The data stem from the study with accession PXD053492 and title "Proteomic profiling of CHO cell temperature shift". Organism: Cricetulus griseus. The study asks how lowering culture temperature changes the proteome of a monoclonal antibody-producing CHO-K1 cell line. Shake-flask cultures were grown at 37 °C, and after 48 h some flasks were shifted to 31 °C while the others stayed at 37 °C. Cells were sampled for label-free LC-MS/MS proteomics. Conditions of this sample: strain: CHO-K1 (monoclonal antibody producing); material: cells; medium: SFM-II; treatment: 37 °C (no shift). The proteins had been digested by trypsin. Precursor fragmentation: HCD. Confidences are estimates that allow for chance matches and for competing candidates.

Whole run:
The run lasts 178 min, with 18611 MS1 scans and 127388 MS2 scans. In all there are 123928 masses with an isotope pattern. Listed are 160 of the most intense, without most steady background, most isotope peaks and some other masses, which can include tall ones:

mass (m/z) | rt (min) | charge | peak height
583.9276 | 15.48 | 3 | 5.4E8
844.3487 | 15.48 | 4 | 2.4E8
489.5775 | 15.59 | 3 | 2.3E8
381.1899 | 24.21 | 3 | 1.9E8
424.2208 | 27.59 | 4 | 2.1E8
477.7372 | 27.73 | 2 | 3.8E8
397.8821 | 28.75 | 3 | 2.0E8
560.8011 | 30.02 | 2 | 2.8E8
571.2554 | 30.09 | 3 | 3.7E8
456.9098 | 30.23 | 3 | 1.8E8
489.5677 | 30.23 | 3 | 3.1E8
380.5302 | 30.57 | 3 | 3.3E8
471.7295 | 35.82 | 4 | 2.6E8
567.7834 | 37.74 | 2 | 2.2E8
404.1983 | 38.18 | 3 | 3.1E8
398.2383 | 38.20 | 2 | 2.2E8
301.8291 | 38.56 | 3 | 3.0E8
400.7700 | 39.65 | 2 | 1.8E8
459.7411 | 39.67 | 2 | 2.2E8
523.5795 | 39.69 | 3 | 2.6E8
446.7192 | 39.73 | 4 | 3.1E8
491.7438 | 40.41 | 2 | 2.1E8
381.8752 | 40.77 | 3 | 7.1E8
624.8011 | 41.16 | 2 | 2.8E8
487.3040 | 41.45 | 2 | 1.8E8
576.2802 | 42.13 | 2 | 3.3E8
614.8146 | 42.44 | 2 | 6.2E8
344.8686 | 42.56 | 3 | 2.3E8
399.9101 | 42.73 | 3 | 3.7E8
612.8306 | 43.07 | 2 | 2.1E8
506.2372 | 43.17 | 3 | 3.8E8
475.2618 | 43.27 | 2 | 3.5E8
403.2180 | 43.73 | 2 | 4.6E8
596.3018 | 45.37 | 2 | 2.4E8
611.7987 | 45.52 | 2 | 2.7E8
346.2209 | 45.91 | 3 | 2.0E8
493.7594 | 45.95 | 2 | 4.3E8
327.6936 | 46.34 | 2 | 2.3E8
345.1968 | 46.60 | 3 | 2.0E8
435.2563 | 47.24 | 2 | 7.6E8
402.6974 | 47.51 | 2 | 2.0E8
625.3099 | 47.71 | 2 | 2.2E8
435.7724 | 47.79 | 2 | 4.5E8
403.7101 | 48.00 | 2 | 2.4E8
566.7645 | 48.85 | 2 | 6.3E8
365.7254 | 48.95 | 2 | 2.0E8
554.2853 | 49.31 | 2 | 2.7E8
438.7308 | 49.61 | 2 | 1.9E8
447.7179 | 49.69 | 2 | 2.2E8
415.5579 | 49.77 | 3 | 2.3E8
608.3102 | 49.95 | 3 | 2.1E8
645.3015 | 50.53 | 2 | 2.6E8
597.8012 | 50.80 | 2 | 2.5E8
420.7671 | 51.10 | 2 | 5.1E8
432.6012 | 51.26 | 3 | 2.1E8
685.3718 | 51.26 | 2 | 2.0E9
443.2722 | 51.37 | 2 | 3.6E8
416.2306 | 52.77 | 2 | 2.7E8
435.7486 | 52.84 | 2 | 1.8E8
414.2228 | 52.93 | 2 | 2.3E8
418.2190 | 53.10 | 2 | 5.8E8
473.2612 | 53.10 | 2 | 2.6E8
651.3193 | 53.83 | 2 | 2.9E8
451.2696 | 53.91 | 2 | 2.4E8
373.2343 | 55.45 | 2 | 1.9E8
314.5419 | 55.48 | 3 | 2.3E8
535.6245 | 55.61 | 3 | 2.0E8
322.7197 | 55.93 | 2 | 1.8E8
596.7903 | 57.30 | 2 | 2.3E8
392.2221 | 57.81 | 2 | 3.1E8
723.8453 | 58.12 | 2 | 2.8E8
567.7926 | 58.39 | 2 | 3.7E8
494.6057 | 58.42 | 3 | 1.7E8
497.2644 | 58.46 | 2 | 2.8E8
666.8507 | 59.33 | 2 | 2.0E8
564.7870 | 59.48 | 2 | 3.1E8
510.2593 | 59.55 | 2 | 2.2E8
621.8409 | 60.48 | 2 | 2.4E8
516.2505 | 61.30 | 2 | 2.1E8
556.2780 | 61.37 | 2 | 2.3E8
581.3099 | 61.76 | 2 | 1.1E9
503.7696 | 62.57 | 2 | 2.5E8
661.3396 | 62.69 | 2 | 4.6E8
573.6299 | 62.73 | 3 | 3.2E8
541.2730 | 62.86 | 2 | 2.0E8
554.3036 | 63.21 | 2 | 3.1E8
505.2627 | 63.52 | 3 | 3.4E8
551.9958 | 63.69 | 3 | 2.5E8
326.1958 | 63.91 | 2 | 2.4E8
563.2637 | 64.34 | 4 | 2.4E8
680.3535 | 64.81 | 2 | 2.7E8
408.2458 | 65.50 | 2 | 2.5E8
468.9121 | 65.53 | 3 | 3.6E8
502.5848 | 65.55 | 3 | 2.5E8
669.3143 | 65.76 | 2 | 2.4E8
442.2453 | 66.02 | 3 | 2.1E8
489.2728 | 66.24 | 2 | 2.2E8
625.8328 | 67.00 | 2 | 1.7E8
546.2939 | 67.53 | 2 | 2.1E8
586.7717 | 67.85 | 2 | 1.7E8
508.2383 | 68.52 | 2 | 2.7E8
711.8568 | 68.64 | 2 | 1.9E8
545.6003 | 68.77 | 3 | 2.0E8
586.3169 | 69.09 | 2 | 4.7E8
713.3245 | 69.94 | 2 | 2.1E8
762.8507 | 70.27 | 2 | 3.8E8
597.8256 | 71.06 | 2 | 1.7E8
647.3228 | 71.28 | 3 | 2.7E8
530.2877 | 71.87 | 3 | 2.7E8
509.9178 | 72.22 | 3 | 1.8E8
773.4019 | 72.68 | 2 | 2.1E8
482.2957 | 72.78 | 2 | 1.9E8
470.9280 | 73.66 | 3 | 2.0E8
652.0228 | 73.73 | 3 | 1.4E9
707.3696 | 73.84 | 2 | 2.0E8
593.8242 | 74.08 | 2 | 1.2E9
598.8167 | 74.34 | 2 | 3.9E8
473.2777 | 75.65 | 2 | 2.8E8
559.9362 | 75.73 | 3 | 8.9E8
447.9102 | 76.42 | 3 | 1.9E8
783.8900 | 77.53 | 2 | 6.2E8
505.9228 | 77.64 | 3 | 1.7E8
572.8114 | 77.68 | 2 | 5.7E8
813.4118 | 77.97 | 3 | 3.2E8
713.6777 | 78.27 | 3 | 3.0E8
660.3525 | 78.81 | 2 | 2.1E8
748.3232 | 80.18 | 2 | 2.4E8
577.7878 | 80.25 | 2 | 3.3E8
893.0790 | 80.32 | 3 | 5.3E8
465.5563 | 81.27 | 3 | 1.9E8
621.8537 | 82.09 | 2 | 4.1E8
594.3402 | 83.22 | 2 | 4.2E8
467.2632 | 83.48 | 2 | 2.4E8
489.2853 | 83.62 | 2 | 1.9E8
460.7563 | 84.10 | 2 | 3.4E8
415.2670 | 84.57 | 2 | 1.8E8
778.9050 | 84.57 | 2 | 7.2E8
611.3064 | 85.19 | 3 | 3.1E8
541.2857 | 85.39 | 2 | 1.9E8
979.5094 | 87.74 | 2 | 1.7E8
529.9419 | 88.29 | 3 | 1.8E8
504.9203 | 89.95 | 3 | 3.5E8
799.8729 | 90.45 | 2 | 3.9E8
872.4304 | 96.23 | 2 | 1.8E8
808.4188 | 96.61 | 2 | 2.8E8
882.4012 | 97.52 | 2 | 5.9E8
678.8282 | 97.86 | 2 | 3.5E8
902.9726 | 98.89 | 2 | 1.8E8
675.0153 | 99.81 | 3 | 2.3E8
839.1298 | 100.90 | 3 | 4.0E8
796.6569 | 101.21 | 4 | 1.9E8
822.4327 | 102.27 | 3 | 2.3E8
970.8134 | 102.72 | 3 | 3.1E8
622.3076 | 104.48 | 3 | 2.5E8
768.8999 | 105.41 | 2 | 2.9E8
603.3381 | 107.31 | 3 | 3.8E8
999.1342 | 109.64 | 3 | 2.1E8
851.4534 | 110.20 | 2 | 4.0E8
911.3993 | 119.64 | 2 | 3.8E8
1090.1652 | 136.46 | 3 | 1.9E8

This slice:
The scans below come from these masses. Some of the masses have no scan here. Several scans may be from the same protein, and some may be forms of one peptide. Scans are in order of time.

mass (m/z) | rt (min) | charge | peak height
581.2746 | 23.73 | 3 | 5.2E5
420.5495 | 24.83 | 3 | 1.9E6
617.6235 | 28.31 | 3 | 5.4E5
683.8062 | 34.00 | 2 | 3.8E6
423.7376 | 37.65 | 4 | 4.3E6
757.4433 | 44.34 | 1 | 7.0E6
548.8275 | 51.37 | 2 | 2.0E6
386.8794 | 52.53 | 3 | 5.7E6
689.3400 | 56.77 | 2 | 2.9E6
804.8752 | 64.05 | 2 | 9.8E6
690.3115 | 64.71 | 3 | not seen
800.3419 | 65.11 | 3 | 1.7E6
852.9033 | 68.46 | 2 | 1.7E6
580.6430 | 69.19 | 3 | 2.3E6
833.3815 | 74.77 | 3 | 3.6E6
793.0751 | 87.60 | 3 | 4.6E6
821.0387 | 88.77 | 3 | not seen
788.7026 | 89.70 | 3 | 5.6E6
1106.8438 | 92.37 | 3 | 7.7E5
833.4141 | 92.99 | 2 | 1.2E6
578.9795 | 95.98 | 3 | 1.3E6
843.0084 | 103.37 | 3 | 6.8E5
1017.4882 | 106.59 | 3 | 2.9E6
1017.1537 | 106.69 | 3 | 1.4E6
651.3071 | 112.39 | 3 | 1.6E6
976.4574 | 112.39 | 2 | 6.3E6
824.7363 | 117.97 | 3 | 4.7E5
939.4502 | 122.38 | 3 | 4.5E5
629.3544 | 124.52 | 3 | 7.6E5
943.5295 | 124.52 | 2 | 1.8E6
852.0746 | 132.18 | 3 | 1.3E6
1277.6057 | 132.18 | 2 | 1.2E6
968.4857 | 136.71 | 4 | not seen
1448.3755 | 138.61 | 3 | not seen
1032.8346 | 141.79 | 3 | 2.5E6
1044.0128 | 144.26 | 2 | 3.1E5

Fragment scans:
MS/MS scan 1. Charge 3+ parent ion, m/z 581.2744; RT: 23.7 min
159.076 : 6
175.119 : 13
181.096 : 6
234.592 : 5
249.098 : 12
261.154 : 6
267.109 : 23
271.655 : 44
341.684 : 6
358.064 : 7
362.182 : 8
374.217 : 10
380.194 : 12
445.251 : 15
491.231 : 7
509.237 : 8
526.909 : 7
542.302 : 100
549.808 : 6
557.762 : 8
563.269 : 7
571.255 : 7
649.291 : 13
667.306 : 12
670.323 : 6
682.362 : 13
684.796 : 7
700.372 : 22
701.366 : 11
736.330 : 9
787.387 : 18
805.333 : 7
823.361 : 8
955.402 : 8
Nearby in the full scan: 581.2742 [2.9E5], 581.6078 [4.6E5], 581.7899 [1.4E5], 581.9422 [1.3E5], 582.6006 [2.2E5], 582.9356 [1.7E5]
Peptide: EHLESASSNSGTPAAQR - 0.99
From: C2 domain-containing protein 5 (C2cd5, A0A8C2QMG1)
Fragment annotation: SA internal = 159.08, y1 = 175.12, b2-H2O = 249.10, b2 = 267.11, y5++ = 271.66, y7-H2O++ = 341.68, b3-H2O = 362.18, y3 = 374.22, b3 = 380.19, y4 = 445.25, b4-H2O = 491.23, b4 = 509.24, y5 = 542.30, b13++ = 649.29, b6 = 667.31, y7-H2O = 682.36, b14++ = 684.80, y7 = 700.37, b7-H2O = 736.33, b8-H2O = 823.36, b9 = 955.40

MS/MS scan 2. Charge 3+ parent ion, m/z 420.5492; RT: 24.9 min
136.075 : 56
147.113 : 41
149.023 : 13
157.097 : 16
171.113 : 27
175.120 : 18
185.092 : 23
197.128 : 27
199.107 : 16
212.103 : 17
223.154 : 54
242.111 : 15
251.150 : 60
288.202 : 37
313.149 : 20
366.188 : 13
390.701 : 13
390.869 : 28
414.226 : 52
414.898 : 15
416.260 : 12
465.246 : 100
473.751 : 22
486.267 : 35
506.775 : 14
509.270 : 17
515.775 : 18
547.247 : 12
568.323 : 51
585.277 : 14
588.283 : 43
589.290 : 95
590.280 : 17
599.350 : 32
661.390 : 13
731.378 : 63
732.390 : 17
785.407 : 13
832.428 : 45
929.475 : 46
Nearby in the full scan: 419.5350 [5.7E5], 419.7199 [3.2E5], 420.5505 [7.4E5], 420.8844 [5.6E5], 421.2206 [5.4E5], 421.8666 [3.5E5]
Peptide: AGTTPTYGNHIK - 0.99
From: Coronin (H671_7g18649, A0A061HW82)
Fragment annotation: imm Y = 136.08, y1 = 147.11, b3-H2O = 212.10, b4-H2O = 313.15, y6++ = 366.19, y8++ = 465.25, y9++ = 515.78, y5 = 568.32, y6 = 731.38, y7 = 832.43, y8 = 929.48

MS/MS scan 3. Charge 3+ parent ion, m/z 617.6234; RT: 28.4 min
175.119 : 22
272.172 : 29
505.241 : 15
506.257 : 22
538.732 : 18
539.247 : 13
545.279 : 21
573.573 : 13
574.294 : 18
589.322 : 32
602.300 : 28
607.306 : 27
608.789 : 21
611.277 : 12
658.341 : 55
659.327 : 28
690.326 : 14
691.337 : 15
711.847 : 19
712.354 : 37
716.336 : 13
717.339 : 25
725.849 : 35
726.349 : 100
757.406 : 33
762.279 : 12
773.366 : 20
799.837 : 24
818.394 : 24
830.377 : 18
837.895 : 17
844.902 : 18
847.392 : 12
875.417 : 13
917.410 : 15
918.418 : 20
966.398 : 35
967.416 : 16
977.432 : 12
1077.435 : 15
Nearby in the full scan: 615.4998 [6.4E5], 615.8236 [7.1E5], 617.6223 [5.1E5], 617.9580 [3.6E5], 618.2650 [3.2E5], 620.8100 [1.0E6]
Peptide: KETVEAVQDDETSSQGK - 0.90
From: Dedicator of cytokinesis protein 11 isoform X2 (Dock11, A0A9J7GLG5)
Fragment annotation: y5 = 506.26, y10-H2O++ = 538.73, y6 = 607.31, b6 = 658.34, b7 = 757.41, y9 = 966.40, y10-NH3 = 1077.44

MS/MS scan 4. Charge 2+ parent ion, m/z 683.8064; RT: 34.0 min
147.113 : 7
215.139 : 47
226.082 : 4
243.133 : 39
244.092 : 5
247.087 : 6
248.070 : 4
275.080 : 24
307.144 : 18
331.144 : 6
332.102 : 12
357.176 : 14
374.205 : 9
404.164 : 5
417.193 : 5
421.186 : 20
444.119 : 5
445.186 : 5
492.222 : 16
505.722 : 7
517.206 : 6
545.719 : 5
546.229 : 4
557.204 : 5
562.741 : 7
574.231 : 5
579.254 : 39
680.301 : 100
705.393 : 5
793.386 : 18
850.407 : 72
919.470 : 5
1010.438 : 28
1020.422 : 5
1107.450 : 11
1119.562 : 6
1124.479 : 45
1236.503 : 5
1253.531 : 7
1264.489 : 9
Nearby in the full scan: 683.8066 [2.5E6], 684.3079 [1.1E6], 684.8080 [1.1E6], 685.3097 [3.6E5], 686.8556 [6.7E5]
Peptide: LENC[Carbamidomethyl]GITSANC[Carbamidomethyl]K - 0.99
From: Ribonuclease inhibitor (Rnh1, A0A061IDQ0)
Fragment annotation: y1 = 147.11, a2 = 215.14, EN-H2O internal = 226.08, b2 = 243.13, EN internal = 244.09, NC[Carbamidomethyl]-CO internal = 247.09, NC[Carbamidomethyl] internal = 275.08, y2 = 307.14, C[Carbamidomethyl]GI internal = 331.14, NC[Carbamidomethyl]G internal = 332.10, b3 = 357.18, y8-NH3++ = 417.19, y3 = 421.19, NC[Carbamidomethyl]GI internal = 445.19, y4 = 492.22, y9++ = 505.72, b4 = 517.21, a5 = 546.23, b5-NH3 = 557.20, y10++ = 562.74, b5 = 574.23, y5 = 579.25, y6 = 680.30, y7 = 793.39, y8 = 850.41, y9 = 1010.44, y10-NH3 = 1107.45, y10 = 1124.48, y11-NH3 = 1236.50, y11 = 1253.53

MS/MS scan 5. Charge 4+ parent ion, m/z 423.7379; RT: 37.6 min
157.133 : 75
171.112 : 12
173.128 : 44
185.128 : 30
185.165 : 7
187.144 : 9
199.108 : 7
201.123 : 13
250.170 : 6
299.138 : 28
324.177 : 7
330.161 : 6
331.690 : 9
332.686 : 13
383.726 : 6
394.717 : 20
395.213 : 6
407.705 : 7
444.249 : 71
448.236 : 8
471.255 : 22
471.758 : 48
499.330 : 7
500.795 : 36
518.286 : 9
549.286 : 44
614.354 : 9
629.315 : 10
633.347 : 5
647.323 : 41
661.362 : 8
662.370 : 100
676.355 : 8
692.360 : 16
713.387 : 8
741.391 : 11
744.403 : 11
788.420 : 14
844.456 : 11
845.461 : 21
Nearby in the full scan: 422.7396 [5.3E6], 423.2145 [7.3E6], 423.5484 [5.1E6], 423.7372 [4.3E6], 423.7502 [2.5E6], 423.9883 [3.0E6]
Peptide: LKETGYIVERPSTAK - 0.90
From: Bcl-2-associated transcription factor 1-like isoform X2 (LOC100764824, A0A9J7G3Q4)
Fragment annotation: y2-NH3 = 201.12, y7++ = 394.72, y8++ = 444.25, y9++ = 500.80, y12++ = 661.36, b6 = 692.36, y7 = 788.42

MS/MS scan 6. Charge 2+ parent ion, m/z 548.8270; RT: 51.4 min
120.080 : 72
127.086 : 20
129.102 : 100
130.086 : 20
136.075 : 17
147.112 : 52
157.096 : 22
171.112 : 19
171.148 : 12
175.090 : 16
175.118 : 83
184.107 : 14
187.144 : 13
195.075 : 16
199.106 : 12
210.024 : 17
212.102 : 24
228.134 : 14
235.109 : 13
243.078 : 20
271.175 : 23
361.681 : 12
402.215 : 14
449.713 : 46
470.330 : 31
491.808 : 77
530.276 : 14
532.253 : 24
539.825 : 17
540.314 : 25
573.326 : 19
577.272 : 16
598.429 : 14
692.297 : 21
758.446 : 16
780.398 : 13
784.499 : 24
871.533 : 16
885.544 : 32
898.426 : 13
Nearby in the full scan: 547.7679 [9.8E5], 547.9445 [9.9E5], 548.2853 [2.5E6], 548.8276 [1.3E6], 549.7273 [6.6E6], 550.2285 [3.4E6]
Peptide: NPTWKPLIK - 0.99
From: HEAT repeat-containing protein 3 (Heatr3, A0A8C2N3W2)
Fragment annotation: y1-H2O = 129.10, y1-NH3 = 130.09, y1 = 147.11, a2 = 184.11, b2-NH3 = 195.08, b2 = 212.10, y4 = 470.33, y8++ = 491.81, prec-H2O++ = 539.83, prec-NH3++ = 540.31, y5 = 598.43, y6 = 784.50, y7 = 885.54

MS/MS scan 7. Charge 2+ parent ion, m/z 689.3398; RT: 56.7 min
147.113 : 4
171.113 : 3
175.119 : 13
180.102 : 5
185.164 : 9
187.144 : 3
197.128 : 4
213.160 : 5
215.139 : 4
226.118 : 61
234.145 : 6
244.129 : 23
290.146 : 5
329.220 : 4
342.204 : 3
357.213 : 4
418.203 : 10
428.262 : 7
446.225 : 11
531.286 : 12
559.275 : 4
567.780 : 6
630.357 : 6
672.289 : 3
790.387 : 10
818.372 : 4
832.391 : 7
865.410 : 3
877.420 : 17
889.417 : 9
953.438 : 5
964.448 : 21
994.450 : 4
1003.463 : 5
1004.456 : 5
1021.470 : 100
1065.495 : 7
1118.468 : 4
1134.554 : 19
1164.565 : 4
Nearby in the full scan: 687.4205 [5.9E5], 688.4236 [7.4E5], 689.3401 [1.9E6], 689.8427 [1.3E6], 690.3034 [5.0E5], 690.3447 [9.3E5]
Peptide: GSVIGSSC[Carbamidomethyl]VIQDR - 0.99
From: E3 ubiquitin-protein ligase HECTD3 (I79_002967, G3GYR1)
Fragment annotation: IG internal = 171.11, y1 = 175.12, VI-CO internal = 185.16, VI internal = 213.16, b3-H2O = 226.12, b3 = 244.13, y2 = 290.15, a4 = 329.22, b4 = 357.21, y3 = 418.20, y4 = 531.29, y10++ = 567.78, y5 = 630.36, y6 = 790.39, y7 = 877.42, y8 = 964.45, y9-H2O = 1003.46, y9 = 1021.47, y10 = 1134.55

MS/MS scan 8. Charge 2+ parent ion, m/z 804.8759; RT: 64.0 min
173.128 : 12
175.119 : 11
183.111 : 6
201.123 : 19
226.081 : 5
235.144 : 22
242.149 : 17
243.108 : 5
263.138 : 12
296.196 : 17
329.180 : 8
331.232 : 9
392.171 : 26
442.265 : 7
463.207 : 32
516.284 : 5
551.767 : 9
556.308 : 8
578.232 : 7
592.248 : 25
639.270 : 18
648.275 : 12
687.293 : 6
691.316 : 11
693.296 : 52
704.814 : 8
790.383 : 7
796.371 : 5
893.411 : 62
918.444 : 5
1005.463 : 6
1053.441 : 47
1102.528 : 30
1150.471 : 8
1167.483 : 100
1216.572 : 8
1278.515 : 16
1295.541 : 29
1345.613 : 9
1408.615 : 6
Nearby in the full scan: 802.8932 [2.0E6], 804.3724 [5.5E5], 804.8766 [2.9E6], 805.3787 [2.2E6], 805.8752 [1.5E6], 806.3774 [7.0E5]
Peptide: LSLQNC[Carbamidomethyl]SLTEAGC[Carbamidomethyl]R - 0.99
From: Ribonuclease inhibitor (Rnh1, A0A061IDQ0)
Fragment annotation: a2 = 173.13, y1 = 175.12, b2-H2O = 183.11, b2 = 201.12, LQ internal = 242.15, QN internal = 243.11, b3-H2O = 296.20, SLQ internal = 329.18, y3 = 392.17, b4 = 442.27, y4 = 463.21, b5 = 556.31, y5 = 592.25, y11-H2O++ = 639.27, y11++ = 648.28, y6 = 693.30, y12++ = 704.81, y8 = 893.41, y9 = 1053.44, y10 = 1167.48, y11-NH3 = 1278.52, y11 = 1295.54, y12 = 1408.62

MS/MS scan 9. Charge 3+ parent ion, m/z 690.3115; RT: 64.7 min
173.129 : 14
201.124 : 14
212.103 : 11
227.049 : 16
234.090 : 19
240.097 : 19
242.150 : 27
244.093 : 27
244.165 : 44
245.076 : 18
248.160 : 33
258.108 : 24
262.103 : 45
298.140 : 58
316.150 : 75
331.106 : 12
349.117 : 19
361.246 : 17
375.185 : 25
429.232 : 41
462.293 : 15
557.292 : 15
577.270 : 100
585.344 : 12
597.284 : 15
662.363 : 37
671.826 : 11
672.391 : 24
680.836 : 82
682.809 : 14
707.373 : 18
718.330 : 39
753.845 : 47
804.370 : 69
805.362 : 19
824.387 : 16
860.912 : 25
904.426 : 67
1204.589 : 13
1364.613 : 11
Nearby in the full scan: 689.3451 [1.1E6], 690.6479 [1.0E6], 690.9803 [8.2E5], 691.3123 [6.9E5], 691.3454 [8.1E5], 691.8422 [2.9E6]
Peptide: TC[Carbamidomethyl]SLTAAC[Carbamidomethyl]C[Carbamidomethyl]SHIC[Carbamidomethyl]SVLTK - 0.99
From: Ribonuclease inhibitor (Rnh1, A0A061IDQ0)
Fragment annotation: a2 = 234.09, y2 = 248.16, b3-H2O = 331.11, b3 = 349.12, y3 = 361.25, y11++ = 682.81, y6 = 707.37, y12++ = 718.33, y13++ = 753.85, y14++ = 804.37, y15++ = 860.91, y16++ = 904.43, y10 = 1204.59, y11 = 1364.61

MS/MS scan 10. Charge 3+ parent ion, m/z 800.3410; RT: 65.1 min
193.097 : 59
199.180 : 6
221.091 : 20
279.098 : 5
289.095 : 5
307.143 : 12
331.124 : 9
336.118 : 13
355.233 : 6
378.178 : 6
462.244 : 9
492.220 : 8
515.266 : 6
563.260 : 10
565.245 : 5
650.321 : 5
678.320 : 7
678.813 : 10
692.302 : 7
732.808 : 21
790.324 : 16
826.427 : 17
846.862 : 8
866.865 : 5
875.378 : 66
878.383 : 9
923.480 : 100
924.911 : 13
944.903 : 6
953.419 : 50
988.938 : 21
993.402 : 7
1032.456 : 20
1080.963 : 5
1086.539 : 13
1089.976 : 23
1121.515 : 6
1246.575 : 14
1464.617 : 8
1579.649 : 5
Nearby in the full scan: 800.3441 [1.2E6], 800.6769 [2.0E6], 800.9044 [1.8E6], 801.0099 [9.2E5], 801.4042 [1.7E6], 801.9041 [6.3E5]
Peptide: GYDSAGVGLDGGNDKDWEANAC[Carbamidomethyl]K - 0.99
From: glutamine--fructose-6-phosphate transaminase (isomerizing) (LOC103159270, A0A9J7H752)
Fragment annotation: a2 = 193.10, b2 = 221.09, YD internal = 279.10, y2 = 307.14, DSAG internal = 331.12, b3 = 336.12, y3 = 378.18, y4 = 492.22, y5 = 563.26, y6 = 692.30, y13++ = 732.81, y14++ = 790.32, y15++ = 846.86, y16-NH3++ = 866.87, y16++ = 875.38, y7 = 878.38, y17++ = 924.91, y18-NH3++ = 944.90, y18++ = 953.42, y19++ = 988.94, y8 = 993.40, y20++ = 1032.46, y21-H2O++ = 1080.96, y21++ = 1089.98, y9 = 1121.52, y13 = 1464.62, y14 = 1579.65
Probably mixed in: LLQC[Carbamidomethyl]YPPPEDAAVK, charge 2, m/z 800.90; its peaks: b3 = 355.23, b4 = 515.27, y8 = 826.43, y9 = 923.48, y10 = 1086.54, y11 = 1246.58

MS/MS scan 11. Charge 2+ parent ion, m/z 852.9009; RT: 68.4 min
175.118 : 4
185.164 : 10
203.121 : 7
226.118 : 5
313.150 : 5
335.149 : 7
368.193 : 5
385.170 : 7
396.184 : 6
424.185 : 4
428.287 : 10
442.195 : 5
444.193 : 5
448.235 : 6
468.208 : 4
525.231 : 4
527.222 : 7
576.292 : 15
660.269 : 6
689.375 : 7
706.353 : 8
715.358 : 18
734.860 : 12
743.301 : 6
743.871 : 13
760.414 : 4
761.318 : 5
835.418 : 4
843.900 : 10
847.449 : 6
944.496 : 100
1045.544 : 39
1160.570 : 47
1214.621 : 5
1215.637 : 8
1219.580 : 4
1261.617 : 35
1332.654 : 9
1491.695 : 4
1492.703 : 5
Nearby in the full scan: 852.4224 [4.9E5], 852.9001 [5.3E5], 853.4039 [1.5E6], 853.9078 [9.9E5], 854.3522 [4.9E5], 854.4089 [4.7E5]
Peptide: no peptide assigned

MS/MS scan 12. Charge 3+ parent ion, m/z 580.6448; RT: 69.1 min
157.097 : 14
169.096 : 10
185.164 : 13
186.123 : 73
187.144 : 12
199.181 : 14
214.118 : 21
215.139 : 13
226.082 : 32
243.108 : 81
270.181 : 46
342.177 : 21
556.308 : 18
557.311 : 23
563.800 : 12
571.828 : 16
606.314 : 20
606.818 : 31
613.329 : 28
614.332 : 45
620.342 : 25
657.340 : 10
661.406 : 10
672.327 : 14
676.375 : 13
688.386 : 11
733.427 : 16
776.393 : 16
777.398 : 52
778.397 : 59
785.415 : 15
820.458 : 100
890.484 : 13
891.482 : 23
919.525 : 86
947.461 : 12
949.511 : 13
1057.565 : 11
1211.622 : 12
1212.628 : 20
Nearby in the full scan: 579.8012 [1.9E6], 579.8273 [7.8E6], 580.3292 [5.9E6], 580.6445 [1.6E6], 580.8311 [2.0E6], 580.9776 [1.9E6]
Peptide: NVLTTPETVLTGHTEK - 0.90
From: Coronin (H671_7g18649, A0A061HW82)
Fragment annotation: a2 = 186.12, b2 = 214.12, y11++ = 606.31, y6 = 672.33, y7 = 785.42, y11 = 1211.62

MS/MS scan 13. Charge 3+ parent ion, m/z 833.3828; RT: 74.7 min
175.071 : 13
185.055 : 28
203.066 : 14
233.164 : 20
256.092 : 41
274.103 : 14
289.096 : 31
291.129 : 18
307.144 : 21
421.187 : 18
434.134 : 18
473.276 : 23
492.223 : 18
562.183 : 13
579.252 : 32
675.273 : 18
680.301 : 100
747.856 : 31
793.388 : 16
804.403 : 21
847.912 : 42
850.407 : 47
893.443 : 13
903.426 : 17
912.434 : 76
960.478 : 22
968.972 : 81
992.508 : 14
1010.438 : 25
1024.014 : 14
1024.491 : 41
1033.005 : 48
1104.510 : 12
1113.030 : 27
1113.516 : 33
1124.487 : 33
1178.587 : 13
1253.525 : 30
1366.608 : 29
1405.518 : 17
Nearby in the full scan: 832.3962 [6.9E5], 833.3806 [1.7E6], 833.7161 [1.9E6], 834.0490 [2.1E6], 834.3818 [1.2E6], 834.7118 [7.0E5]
Relative to scan 4, this peptide measures about 1131.53 Da heavier. Recurring here: that scan's y4, y5, y6, y7, y8, y9, y10 and y11.
Peptide: DSAC[Carbamidomethyl]QLESLKLENC[Carbamidomethyl]GITSANC[Carbamidomethyl]K - 0.99
From: Ribonuclease inhibitor (Rnh1, A0A061IDQ0)
Fragment annotation: a2 = 175.07, b2-H2O = 185.06, b2 = 203.07, b3-H2O = 256.09, b3 = 274.10, C[Carbamidomethyl]Q internal = 289.10, y2 = 307.14, y3 = 421.19, b4 = 434.13, y4 = 492.22, y5 = 579.25, b6 = 675.27, y6 = 680.30, y13++ = 747.86, y7 = 793.39, y14++ = 804.40, y15++ = 847.91, y8 = 850.41, y16-H2O++ = 903.43, y16++ = 912.43, y17++ = 968.97, y9 = 1010.44, y18-NH3++ = 1024.49, y18++ = 1033.01, y19-NH3++ = 1104.51, y19++ = 1113.03, y10 = 1124.49, y11 = 1253.53, y12 = 1366.61

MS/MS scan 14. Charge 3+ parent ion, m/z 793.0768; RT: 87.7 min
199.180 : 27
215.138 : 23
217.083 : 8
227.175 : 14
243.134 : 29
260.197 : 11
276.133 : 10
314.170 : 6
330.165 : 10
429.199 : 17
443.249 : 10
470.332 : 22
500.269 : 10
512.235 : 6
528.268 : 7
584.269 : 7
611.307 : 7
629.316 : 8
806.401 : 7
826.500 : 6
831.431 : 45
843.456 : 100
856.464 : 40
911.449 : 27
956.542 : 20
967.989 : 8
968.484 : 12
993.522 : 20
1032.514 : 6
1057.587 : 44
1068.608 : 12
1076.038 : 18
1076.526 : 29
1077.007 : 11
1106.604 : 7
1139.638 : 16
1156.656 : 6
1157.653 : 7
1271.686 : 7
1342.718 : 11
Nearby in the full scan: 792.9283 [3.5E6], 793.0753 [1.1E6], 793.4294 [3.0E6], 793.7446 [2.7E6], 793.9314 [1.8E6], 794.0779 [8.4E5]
Peptide: LLSELC[Carbamidomethyl]PEESIIHPSAQIANR - 0.90
From: E3 ubiquitin-protein ligase HECTD3 (I79_002967, G3GYR1)
Fragment annotation: a2 = 199.18, b2 = 227.18, LSE internal = 330.17, b4 = 443.25, y15++ = 831.43, y8 = 856.46, y16++ = 911.45, y17++ = 967.99, y17++ isotope = 968.48, y9 = 993.52, y18++ = 1032.51, y10 = 1106.60

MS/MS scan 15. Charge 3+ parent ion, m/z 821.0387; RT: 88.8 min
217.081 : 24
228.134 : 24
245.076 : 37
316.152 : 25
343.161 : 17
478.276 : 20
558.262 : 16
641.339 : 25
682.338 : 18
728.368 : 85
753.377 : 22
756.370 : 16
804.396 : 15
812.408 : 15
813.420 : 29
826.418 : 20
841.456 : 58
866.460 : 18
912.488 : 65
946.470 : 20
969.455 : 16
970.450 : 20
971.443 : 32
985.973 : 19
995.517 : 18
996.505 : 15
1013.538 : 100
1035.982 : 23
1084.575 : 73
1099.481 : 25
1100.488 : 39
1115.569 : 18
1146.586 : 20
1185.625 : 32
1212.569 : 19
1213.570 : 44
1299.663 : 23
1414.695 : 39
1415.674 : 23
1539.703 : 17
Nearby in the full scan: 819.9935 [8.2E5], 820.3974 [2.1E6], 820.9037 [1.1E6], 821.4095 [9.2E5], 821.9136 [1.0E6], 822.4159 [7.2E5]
Peptide: DEFTNTCPSDKEVEIAYSDVAK - 0.60
From: Chloride intracellular channel protein (Clic4, A0A8C2M8T3), if the peptide is right
Fragment annotation: a2 = 217.08, b2 = 245.08, y6 = 682.34, y7 = 753.38, y8 = 866.46

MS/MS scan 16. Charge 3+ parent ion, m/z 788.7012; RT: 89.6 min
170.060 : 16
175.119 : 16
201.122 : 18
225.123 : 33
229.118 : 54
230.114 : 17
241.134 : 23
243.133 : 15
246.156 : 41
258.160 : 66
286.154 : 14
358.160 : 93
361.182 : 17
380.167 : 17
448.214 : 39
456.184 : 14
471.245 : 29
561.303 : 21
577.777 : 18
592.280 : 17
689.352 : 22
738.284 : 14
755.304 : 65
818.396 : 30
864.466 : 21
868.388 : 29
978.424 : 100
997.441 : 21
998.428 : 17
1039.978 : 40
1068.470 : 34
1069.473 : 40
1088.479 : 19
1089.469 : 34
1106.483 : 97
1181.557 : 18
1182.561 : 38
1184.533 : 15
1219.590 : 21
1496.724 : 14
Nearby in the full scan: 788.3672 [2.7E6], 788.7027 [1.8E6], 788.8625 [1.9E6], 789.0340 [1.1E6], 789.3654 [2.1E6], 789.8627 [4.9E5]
Peptide: LHC[Carbamidomethyl]APTM[Oxidation]SLDIQC[Carbamidomethyl]EQLSDAR as its M+3 isotope - 0.85
From: Ribonuclease inhibitor (Rnh1, A0A061IDQ0)
Fragment annotation: y1 = 175.12, y2 = 246.16, y3 = 361.18, y4 = 448.21, y5 = 561.30, y6 = 689.35, y7 = 818.40, y8 = 978.42, y9-H2O = 1088.48, y9-NH3 = 1089.47, y9 = 1106.48, y10 = 1219.59

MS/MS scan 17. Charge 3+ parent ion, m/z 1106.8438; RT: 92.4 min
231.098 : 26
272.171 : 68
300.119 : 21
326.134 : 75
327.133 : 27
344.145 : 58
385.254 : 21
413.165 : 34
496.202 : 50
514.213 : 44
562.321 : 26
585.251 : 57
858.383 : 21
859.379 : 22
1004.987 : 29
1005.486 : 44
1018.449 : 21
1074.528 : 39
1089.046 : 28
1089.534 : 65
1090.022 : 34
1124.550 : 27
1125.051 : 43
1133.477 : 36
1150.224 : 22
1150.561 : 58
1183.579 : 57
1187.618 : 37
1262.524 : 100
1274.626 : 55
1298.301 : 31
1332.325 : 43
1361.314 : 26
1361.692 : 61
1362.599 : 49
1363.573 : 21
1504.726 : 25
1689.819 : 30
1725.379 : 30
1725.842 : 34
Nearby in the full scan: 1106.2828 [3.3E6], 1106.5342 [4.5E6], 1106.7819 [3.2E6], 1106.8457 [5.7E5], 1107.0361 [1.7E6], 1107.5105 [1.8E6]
Peptide: LKTASETEDVIANANGDDLVEDDEMEEIPR - 0.60
From: HEAT repeat-containing protein 3 (Heatr3, A0A8C2N3W2), if the peptide is right
Fragment annotation: y2 = 272.17, EDV-H2O internal = 326.13, EDV internal = 344.15, y3 = 385.25, y8 = 1018.45, b10 = 1074.53, y9 = 1133.48, b11 = 1187.62, y10 = 1262.52

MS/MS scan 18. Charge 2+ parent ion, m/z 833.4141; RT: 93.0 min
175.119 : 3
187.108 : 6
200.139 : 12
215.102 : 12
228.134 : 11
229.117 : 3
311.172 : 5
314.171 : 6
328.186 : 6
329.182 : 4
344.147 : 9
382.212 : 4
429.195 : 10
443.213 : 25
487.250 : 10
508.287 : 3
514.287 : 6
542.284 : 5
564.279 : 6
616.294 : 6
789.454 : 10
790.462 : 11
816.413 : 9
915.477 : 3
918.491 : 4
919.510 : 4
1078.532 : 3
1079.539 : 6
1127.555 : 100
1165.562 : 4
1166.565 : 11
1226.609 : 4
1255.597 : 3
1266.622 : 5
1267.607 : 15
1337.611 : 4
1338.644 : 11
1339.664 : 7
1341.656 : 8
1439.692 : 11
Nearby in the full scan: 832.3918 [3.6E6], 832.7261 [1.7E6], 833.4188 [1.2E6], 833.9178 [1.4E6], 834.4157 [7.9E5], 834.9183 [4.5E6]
Peptide: NLTATSC[Carbamidomethyl]EPLASVFR - 0.99
From: Ribonuclease inhibitor (Rnh1, A0A061IDQ0)
Fragment annotation: y1 = 175.12, a2 = 200.14, b2 = 228.13, b3-H2O = 311.17, b3 = 329.18, b4-H2O = 382.21, y4 = 508.29, y7 = 789.45, y9 = 1078.53, y10 = 1165.56, y11 = 1266.62

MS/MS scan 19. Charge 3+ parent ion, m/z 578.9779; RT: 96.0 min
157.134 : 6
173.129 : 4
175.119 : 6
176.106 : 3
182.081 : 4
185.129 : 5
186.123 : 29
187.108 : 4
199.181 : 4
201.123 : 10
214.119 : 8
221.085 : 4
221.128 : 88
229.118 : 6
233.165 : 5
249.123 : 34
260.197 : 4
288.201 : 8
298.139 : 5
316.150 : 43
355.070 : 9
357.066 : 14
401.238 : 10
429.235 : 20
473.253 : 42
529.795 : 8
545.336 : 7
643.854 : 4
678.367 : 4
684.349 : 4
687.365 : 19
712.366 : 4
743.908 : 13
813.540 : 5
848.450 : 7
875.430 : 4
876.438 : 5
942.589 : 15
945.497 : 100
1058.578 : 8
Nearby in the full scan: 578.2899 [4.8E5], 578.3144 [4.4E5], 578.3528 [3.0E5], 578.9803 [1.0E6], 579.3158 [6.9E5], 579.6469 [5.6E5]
Peptide: TFISDLLPSTDKELR - 0.99
From: HEAT repeat-containing protein 3 (Heatr3, A0A8C2N3W2)
Fragment annotation: IS-CO internal = 173.13, y1 = 175.12, IS internal = 201.12, a2 = 221.13, DL internal = 229.12, b2 = 249.12, y2 = 288.20, ISD-H2O internal = 298.14, ISD internal = 316.15, ISDL internal = 429.24, y8++ = 473.25, y9++ = 529.80, y4 = 545.34, y11++ = 643.85, y12-H2O++ = 678.37, y12++ = 687.37, y13++ = 743.91, y7 = 848.45, y8 = 945.50, y9 = 1058.58

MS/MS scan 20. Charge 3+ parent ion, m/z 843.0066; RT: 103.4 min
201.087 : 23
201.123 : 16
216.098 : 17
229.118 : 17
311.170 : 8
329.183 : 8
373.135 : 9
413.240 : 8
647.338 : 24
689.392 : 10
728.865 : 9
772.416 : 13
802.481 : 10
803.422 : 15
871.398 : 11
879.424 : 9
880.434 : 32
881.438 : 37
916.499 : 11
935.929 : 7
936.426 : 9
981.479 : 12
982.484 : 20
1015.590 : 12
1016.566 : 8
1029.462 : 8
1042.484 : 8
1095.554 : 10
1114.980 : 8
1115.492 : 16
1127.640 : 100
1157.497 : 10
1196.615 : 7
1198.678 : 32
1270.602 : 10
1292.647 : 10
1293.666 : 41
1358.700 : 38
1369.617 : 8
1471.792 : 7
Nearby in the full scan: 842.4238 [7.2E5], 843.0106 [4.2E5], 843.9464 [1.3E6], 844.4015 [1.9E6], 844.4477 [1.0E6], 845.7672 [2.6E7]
Peptide: AEGDWEDQEVLDYFSDKES[Phospho]GK - 0.50 or AEGDWEDQEVLDYFS[Phospho]DKESGK - 0.35
From: Bcl-2-associated transcription factor 1-like isoform X2 (LOC100764824, A0A9J7G3Q4)
Fragment annotation for the leading candidate: b2 = 201.09, b4 = 373.14, y15-H3PO4++ = 871.40, y8-H3PO4 = 879.42, y16-H3PO4++ = 935.93, y16-H3PO4++ isotope = 936.43, y9-H3PO4 = 1042.48, y19-H3PO4++ = 1114.98, y10-H3PO4 = 1157.50, y11-H3PO4 = 1270.60

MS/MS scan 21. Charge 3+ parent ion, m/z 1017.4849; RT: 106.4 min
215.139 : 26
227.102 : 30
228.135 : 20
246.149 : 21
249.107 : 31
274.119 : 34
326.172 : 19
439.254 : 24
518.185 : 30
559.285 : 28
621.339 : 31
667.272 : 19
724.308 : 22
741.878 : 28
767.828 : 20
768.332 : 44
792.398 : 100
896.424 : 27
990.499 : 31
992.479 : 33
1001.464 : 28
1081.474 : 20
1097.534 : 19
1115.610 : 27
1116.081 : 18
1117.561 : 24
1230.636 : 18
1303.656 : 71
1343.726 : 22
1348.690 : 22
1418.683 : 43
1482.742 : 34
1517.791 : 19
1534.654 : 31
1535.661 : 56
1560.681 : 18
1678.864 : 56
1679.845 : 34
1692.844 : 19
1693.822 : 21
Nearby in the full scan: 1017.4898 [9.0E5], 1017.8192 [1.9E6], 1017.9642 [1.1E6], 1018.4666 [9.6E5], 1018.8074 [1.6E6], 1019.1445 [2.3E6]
Peptide: no peptide assigned

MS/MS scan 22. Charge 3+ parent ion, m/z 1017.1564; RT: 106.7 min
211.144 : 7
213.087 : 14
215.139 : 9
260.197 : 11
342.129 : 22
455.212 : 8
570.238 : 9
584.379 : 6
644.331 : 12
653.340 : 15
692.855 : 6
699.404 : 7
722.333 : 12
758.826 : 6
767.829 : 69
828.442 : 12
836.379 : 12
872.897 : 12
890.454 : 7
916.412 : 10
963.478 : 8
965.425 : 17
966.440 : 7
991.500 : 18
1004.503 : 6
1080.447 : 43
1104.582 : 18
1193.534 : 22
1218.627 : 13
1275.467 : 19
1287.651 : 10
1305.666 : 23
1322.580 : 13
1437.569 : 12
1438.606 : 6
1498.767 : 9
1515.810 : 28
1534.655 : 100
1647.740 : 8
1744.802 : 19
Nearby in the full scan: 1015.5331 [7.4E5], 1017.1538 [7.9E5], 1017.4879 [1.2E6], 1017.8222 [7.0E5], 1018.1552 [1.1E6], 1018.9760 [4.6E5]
Peptide: TLQKLDEYLNSPLPDEIDENSMEDIK - 0.99
From: Chloride intracellular channel protein (Clic4, A0A8C2M8T3)
Fragment annotation: PL internal = 211.14, PD internal = 213.09, b2 = 215.14, y2 = 260.20, PDE internal = 342.13, LPDE internal = 455.21, PDEID internal = 570.24, b5 = 584.38, b11-H2O++ = 644.33, b11++ = 653.34, b12-H2O++ = 692.86, b6 = 699.40, y6 = 722.33, y13-H2O++ = 758.83, y13++ = 767.83, b7 = 828.44, y7 = 836.38, y15++ = 872.90, y16++ = 916.41, y8 = 965.43, b8 = 991.50, y9 = 1080.45, b9 = 1104.58, y10 = 1193.53, b10 = 1218.63, b11-H2O = 1287.65, b11 = 1305.67, y11 = 1322.58, b13-NH3 = 1498.77, b13 = 1515.81, y13 = 1534.66, y14 = 1647.74, y15 = 1744.80

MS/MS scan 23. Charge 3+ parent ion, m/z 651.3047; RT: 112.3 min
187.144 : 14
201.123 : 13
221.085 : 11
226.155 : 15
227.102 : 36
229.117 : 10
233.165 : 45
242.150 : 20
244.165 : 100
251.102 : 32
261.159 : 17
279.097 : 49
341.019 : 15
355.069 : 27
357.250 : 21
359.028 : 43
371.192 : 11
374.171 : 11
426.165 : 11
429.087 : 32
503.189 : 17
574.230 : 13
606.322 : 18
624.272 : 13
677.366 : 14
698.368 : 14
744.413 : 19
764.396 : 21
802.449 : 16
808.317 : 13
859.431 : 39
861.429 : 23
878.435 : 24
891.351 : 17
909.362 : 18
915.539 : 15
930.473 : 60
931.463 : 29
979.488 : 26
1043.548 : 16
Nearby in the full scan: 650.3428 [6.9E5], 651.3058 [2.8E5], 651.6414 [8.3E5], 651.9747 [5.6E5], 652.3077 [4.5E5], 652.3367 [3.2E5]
Peptide: FLDGDEMTLADC[Carbamidomethyl]NLLPK - 0.99
From: Chloride intracellular channel protein (Clic4, A0A8C2M8T3)
Fragment annotation: y2-H2O = 226.16, a2 = 233.17, y2 = 244.17, b2 = 261.16, y3 = 357.25, DC[Carbamidomethyl]NL internal = 503.19, y6 = 744.41, b7 = 808.32, y7 = 859.43, b8-H2O = 891.35, b8 = 909.36, y8 = 930.47, y9 = 1043.55
Probably mixed in: LQEVLDYLTNSASLQMK, charge 3, m/z 651.67; its peaks: b2 = 242.15, b3 = 371.19, y6 = 677.37, b6 = 698.37, y7 = 764.40, b7 = 861.43, y8 = 878.44, y9 = 979.49

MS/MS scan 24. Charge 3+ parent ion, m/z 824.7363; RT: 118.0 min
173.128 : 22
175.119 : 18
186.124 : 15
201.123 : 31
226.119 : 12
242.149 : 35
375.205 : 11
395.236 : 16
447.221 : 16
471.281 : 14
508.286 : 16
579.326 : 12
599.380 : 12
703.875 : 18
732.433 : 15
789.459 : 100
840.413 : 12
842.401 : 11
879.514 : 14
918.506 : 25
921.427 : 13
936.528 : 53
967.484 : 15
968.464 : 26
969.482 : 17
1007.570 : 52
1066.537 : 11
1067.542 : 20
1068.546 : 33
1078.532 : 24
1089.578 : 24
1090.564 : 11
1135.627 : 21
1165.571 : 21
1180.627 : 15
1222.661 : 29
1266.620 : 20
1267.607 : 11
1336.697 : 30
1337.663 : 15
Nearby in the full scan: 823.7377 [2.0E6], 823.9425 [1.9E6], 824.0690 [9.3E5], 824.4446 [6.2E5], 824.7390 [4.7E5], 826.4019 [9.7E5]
Relative to scan 18, this peptide measures about 806.37 Da heavier. The peaks in common include scan 18's y1, y4, y7, y9, y10 and y11.
Peptide: LQLEYC[Carbamidomethyl]NLTATSC[Carbamidomethyl]EPLASVFR - 0.99
From: Ribonuclease inhibitor (Rnh1, A0A061IDQ0)
Fragment annotation: y1 = 175.12, b2 = 242.15, y7++ = 395.24, y4 = 508.29, y5 = 579.33, y7 = 789.46, y8 = 918.51, b7 = 921.43, y9 = 1078.53, y10 = 1165.57, y11 = 1266.62, y12 = 1337.66
Probably mixed in: SLINSQAGFVTMILR, charge 2, m/z 825.45; its peaks: b2 = 201.12, y7 = 879.51, y9 = 1007.57, y10 = 1135.63, y11 = 1222.66

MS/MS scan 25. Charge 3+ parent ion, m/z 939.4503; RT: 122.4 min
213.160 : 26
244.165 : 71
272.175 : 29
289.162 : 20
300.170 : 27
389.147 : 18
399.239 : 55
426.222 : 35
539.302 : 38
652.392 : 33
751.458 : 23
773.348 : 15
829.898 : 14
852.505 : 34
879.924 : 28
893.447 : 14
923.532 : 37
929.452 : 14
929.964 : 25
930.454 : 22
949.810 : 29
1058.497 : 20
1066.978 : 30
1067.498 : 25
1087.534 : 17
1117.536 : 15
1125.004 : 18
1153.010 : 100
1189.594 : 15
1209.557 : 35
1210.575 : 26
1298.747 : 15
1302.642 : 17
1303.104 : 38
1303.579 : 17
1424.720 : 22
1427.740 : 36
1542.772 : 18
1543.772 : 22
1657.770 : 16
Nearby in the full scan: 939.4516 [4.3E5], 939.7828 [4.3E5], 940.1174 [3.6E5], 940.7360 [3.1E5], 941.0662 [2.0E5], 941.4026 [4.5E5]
Peptide: VLWLGDC[Carbamidomethyl]DVTDN[Deamidated]GC[Carbamidomethyl]SSLATVLLHNR - 0.98
From: Ribonuclease inhibitor (Rnh1, A0A061IDQ0)
Fragment annotation: b2 = 213.16, LW-CO internal = 272.18, y2 = 289.16, LW internal = 300.17, b3 = 399.24, y3 = 426.22, y4 = 539.30, y5 = 652.39, y6 = 751.46, y7 = 852.51, y16++ = 879.92, y8 = 923.53, y17++ = 929.45, b9 = 1058.50, y19++ = 1066.98, y21++ = 1153.01, y22++ = 1209.56, y13 = 1427.74, y14 = 1542.77, y14 isotope = 1543.77

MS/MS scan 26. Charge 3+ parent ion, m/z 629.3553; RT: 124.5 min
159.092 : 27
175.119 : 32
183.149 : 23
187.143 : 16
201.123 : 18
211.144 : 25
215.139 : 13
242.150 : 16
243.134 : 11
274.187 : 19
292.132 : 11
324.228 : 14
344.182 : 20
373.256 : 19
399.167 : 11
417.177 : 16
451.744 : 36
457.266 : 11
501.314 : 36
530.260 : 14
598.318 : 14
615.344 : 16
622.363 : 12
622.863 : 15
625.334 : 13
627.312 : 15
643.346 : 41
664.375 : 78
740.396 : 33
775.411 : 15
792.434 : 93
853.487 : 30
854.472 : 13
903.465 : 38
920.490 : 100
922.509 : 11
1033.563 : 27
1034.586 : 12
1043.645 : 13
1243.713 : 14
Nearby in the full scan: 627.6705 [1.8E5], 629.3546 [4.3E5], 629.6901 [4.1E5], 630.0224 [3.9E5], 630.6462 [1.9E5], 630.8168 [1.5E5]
Peptide: WTELLPLIQQYQVVR - 0.99
From: Ribonuclease inhibitor (Rnh1, A0A061IDQ0)
Fragment annotation: imm W = 159.09, y1 = 175.12, LP-CO internal = 183.15, LP internal = 211.14, EL-CO internal = 215.14, IQ internal = 242.15, EL internal = 243.13, y2 = 274.19, LLP internal = 324.23, TEL internal = 344.18, y3 = 373.26, b3-H2O = 399.17, b3 = 417.18, TELL internal = 457.27, y4 = 501.31, b4 = 530.26, y10++ = 622.36, y10++ isotope = 622.86, b5-H2O = 625.33, b5 = 643.35, y5 = 664.38, b6 = 740.40, y6-NH3 = 775.41, y6 = 792.43, b7 = 853.49, y7-NH3 = 903.47, y7 = 920.49, y10 = 1243.71

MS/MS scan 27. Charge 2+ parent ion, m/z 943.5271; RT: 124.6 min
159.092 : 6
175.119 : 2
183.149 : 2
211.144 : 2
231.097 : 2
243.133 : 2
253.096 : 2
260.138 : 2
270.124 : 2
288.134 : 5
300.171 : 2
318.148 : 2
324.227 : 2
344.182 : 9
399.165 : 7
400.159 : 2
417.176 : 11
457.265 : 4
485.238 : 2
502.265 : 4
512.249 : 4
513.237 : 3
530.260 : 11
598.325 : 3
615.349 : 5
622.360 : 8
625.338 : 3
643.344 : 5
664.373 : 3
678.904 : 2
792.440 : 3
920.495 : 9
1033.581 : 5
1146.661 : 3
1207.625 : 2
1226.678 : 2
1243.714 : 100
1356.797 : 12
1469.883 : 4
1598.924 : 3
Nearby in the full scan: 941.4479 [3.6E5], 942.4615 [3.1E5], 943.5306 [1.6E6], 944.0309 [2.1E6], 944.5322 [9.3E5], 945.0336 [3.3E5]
Same neutral mass as scan 26, in a different charge state and at about the same time. Shared peaks include scan 26's b4, b5, y1, y5, y6, y7, y10 and y10++.
Peptide: WTELLPLIQQYQVVR - 0.99
From: Ribonuclease inhibitor (Rnh1, A0A061IDQ0)
Fragment annotation: imm W = 159.09, y1 = 175.12, LP-CO internal = 183.15, LP internal = 211.14, TE internal = 231.10, EL internal = 243.13, a2 = 260.14, b2-H2O = 270.12, b2 = 288.13, LLP internal = 324.23, TEL internal = 344.18, b3-H2O = 399.17, b3 = 417.18, TELL internal = 457.27, a4 = 502.27, b4-H2O = 512.25, b4 = 530.26, a5 = 615.35, y10++ = 622.36, b5-H2O = 625.34, b5 = 643.34, y5 = 664.37, y11++ = 678.90, y6 = 792.44, y7 = 920.50, y8 = 1033.58, y9 = 1146.66, y10-NH3 = 1226.68, y10 = 1243.71, y11 = 1356.80, y12 = 1469.88, y13 = 1598.92

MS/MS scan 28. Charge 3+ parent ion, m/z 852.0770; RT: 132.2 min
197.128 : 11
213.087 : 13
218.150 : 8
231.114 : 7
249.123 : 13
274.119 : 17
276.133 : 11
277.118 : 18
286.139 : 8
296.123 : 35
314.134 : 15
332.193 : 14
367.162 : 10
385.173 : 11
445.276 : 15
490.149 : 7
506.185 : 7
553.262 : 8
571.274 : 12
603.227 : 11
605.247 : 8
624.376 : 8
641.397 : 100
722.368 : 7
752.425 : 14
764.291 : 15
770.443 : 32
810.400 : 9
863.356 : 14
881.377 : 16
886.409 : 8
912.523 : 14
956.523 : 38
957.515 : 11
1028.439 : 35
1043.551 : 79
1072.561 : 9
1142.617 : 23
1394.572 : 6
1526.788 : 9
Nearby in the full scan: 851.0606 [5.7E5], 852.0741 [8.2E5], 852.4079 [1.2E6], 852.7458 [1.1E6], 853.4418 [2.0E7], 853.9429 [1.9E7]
Peptide: EFFQDDVFPDTAVSWEPVLNAK - 0.99
From: Coronin (H671_7g18649, A0A061HW82)
Fragment annotation: PV internal = 197.13, PD internal = 213.09, y2 = 218.15, a2 = 249.12, SW internal = 274.12, FQ internal = 276.13, b2 = 277.12, PDT-H2O internal = 296.12, PDT internal = 314.13, y3 = 332.19, PDTA internal = 385.17, y4 = 445.28, FQDD internal = 506.19, PDTAVS internal = 571.27, y6-NH3 = 624.38, y6 = 641.40, y7-H2O = 752.43, b6-H2O = 764.29, y7 = 770.44, b7-H2O = 863.36, b7 = 881.38, y8 = 956.52, b8 = 1028.44, y9 = 1043.55, y10 = 1142.62, y14 = 1526.79

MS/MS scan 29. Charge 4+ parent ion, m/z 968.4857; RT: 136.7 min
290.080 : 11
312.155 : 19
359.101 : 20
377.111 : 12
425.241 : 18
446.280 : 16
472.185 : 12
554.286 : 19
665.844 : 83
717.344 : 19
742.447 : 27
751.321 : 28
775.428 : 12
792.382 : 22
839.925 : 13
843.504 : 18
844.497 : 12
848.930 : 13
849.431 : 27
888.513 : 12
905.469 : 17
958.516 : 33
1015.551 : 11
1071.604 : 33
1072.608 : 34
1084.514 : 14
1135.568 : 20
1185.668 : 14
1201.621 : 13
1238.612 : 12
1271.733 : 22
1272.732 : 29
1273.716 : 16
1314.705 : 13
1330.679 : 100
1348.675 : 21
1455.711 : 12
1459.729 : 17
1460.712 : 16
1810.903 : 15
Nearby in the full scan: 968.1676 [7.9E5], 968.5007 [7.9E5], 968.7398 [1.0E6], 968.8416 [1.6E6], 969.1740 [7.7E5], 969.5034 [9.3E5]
Peptide: ELSLAGNELRDEGAQLLC[Carbamidomethyl]ESLLEPGC[Carbamidomethyl]QLESLWIK - 0.90
From: Ribonuclease inhibitor (Rnh1, A0A061IDQ0)
Fragment annotation: C[Carbamidomethyl]E internal = 290.08, b3-H2O = 312.16, C[Carbamidomethyl]ES-H2O internal = 359.10, C[Carbamidomethyl]ES internal = 377.11, b4-H2O = 425.24, y3 = 446.28, y11++ = 665.84, y6 = 775.43, b15++ = 792.38, b16-H2O++ = 839.93, b16++ = 848.93, y7 = 888.51, b17++ = 905.47, b20-H2O++ = 1084.51, y19-H2O++ = 1135.57, y11 = 1330.68, b14 = 1455.71, y12 = 1459.73

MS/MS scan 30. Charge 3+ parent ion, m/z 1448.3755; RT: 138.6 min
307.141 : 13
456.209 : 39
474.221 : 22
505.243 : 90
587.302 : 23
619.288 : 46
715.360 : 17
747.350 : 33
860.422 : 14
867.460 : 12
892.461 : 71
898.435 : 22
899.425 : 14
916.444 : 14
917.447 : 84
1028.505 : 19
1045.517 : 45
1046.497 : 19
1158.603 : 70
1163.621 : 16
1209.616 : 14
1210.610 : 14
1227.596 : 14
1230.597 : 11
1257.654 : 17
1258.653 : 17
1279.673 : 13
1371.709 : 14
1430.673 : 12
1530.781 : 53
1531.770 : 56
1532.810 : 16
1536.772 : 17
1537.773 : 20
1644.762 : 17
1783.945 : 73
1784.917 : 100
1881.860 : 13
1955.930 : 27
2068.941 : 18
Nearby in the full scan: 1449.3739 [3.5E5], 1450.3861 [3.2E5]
Peptide: DISSAIQSNPTLTELSLC[Carbamidomethyl]TNELGDPGVC[Carbamidomethyl]LVLQGLQNPTC[Carbamidomethyl]K - 0.90
From: Ribonuclease inhibitor (Rnh1, A0A061IDQ0)
Fragment annotation: y2 = 307.14, b5-H2O = 456.21, b5 = 474.22, y4 = 505.24, b6 = 587.30, y5 = 619.29, b7 = 715.36, y6 = 747.35, y7 = 860.42, y16++ = 892.46, b9-H2O = 898.44, b9-NH3 = 899.43, b9 = 916.44, y8 = 917.45, y9 = 1045.52, y10 = 1158.60, b12-H2O = 1209.62, b12-NH3 = 1210.61, y11 = 1257.65, y11 isotope = 1258.65, y13 = 1530.78, y16 = 1783.95, y18 = 1955.93

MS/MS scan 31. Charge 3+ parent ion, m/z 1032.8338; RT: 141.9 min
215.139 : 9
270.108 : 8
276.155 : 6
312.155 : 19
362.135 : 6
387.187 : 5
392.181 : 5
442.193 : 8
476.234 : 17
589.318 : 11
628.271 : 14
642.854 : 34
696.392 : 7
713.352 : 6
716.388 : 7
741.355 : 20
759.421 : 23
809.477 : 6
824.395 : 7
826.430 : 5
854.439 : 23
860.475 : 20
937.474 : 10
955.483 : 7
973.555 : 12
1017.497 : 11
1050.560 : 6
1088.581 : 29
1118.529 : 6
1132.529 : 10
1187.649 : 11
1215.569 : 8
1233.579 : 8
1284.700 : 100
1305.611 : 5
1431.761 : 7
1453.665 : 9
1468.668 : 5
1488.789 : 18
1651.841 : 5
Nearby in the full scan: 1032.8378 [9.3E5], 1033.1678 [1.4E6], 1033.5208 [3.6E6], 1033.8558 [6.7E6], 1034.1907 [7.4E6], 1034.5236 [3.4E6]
Peptide: QPSC[Carbamidomethyl]ALQQLVLYDIYWTEEVEDQLR - 0.60
From: Ribonuclease inhibitor (Rnh1, A0A061IDQ0), if the peptide is right
Fragment annotation: y8 = 1017.50, y9 = 1118.53

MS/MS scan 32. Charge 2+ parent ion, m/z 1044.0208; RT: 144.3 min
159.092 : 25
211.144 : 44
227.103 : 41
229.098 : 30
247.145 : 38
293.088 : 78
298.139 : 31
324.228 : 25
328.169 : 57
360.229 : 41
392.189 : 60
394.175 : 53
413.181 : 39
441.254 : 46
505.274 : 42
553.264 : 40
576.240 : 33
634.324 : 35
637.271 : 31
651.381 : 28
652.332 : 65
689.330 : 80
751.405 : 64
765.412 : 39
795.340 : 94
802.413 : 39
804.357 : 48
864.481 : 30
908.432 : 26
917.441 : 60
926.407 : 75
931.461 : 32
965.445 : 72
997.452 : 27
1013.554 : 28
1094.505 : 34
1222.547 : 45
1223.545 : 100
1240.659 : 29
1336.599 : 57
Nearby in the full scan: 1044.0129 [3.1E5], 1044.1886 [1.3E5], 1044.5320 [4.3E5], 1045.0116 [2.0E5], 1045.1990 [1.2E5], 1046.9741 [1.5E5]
Peptide: VFLYEVLPEAPFFLEC[Carbamidomethyl]N - 0.90
From: Coronin (H671_7g18649, A0A061HW82)
Fragment annotation: b2 = 247.15, y2 = 293.09, PEA internal = 298.14, b3 = 360.23, b4-H2O = 505.27, FLYE internal = 553.26, b5-H2O = 634.32, b5 = 652.33, PEAPFF internal = 689.33, b6 = 751.41, b7 = 864.48, y7 = 926.41, y8 = 997.45, y10 = 1223.55, b11-H2O = 1240.66

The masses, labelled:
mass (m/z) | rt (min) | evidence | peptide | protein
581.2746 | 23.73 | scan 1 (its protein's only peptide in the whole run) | EHLESASSNSGTPAAQR | C2cd5 (rests on one peptide)
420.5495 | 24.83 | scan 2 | AGTTPTYGNHIK | Coronin (A0A061HW82)
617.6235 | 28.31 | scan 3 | KETVEAVQDDETSSQGK | Dock11
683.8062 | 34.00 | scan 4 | LENC[Carbamidomethyl]GITSANC[Carbamidomethyl]K | Rnh1
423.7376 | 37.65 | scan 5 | LKETGYIVERPSTAK | Bcl-2-associated transcription factor 1-like isoform X2 (A0A9J7G3Q4)
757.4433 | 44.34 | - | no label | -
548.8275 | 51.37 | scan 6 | NPTWKPLIK | Heatr3
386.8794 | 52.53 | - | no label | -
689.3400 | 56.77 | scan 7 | GSVIGSSC[Carbamidomethyl]VIQDR | E3 ubiquitin-protein ligase HECTD3 (G3GYR1)
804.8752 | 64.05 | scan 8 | LSLQNC[Carbamidomethyl]SLTEAGC[Carbamidomethyl]R | Rnh1
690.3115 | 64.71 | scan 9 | TC[Carbamidomethyl]SLTAAC[Carbamidomethyl]C[Carbamidomethyl]SHIC[Carbamidomethyl]SVLTK | Rnh1
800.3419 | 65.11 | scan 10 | GYDSAGVGLDGGNDKDWEANAC[Carbamidomethyl]K | glutamine--fructose-6-phosphate transaminase (isomerizing) (A0A9J7H752)
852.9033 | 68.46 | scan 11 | no label | -
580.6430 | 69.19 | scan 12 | NVLTTPETVLTGHTEK | Coronin (A0A061HW82)
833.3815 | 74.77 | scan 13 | DSAC[Carbamidomethyl]QLESLKLENC[Carbamidomethyl]GITSANC[Carbamidomethyl]K | Rnh1
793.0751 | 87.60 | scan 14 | LLSELC[Carbamidomethyl]PEESIIHPSAQIANR | E3 ubiquitin-protein ligase HECTD3 (G3GYR1)
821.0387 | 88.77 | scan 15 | DEFTNTCPSDKEVEIAYSDVAK (uncertain) | Clic4, if the peptide is right
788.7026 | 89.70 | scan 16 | LHC[Carbamidomethyl]APTM[Oxidation]SLDIQC[Carbamidomethyl]EQLSDAR as its M+3 isotope | Rnh1
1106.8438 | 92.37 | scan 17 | LKTASETEDVIANANGDDLVEDDEMEEIPR (uncertain) | Heatr3, if the peptide is right
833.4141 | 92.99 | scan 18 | NLTATSC[Carbamidomethyl]EPLASVFR | Rnh1
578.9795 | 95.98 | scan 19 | TFISDLLPSTDKELR | Heatr3
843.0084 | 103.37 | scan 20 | AEGDWEDQEVLDYFSDKES[Phospho]GK (site uncertain) | Bcl-2-associated transcription factor 1-like isoform X2 (A0A9J7G3Q4)
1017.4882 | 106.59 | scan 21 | no label | -
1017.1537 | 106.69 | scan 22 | TLQKLDEYLNSPLPDEIDENSMEDIK | Clic4
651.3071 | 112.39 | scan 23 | FLDGDEMTLADC[Carbamidomethyl]NLLPK | Clic4
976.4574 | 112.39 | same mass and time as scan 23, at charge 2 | FLDGDEMTLADC[Carbamidomethyl]NLLPK | Clic4
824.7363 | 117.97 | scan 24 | LQLEYC[Carbamidomethyl]NLTATSC[Carbamidomethyl]EPLASVFR | Rnh1
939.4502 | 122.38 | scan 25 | VLWLGDC[Carbamidomethyl]DVTDN[Deamidated]GC[Carbamidomethyl]SSLATVLLHNR | Rnh1
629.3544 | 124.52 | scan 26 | WTELLPLIQQYQVVR | Rnh1
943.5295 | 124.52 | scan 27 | WTELLPLIQQYQVVR | Rnh1
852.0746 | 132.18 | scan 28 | EFFQDDVFPDTAVSWEPVLNAK | Coronin (A0A061HW82)
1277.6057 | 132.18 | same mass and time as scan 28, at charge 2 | EFFQDDVFPDTAVSWEPVLNAK | Coronin (A0A061HW82)
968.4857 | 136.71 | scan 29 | ELSLAGNELRDEGAQLLC[Carbamidomethyl]ESLLEPGC[Carbamidomethyl]QLESLWIK | Rnh1
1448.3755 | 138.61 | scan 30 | DISSAIQSNPTLTELSLC[Carbamidomethyl]TNELGDPGVC[Carbamidomethyl]LVLQGLQNPTC[Carbamidomethyl]K | Rnh1
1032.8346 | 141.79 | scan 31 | QPSC[Carbamidomethyl]ALQQLVLYDIYWTEEVEDQLR (uncertain) | Rnh1, if the peptide is right
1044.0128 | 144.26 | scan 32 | VFLYEVLPEAPFFLEC[Carbamidomethyl]N | Coronin (A0A061HW82)

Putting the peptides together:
- Scans 2, 12, 28 and 32: 4 peptides of Coronin (H671_7g18649, A0A061HW82). These scans cover residues 49-60, 600-615, 774-790 and 840-861 of its 1067 residues.
- Scans 4, 8, 9, 13, 16, 18, 24, 25, 26, 27, 29 and 30: 11 peptides of Ribonuclease inhibitor (Rnh1, A0A061IDQ0). These scans cover residues 33-67, 80-119, 123-136, 180-200, 229-250, 321-372 and 407-431 of its 494 residues. Scan 31 may belong here too.
- Scans 5 and 20: 2 peptides of Bcl-2-associated transcription factor 1-like isoform X2 (LOC100764824, A0A9J7G3Q4). These scans cover residues 370-390 and 460-474 of its 920 residues.
- Scans 6 and 19: 2 peptides of HEAT repeat-containing protein 3 (Heatr3, A0A8C2N3W2). These scans cover residues 340-354 and 449-457 of its 680 residues. Scan 17 may belong here too.
- Scans 7 and 14: 2 peptides of E3 ubiquitin-protein ligase HECTD3 (I79_002967, G3GYR1). These scans cover residues 1077-1097 and 1120-1132 of its 1200 residues.
- Scans 22 and 23: 2 peptides of Chloride intracellular channel protein (Clic4, A0A8C2M8T3). These scans cover residues 147-172 and 178-194 of its 253 residues. Scan 15 may belong here too.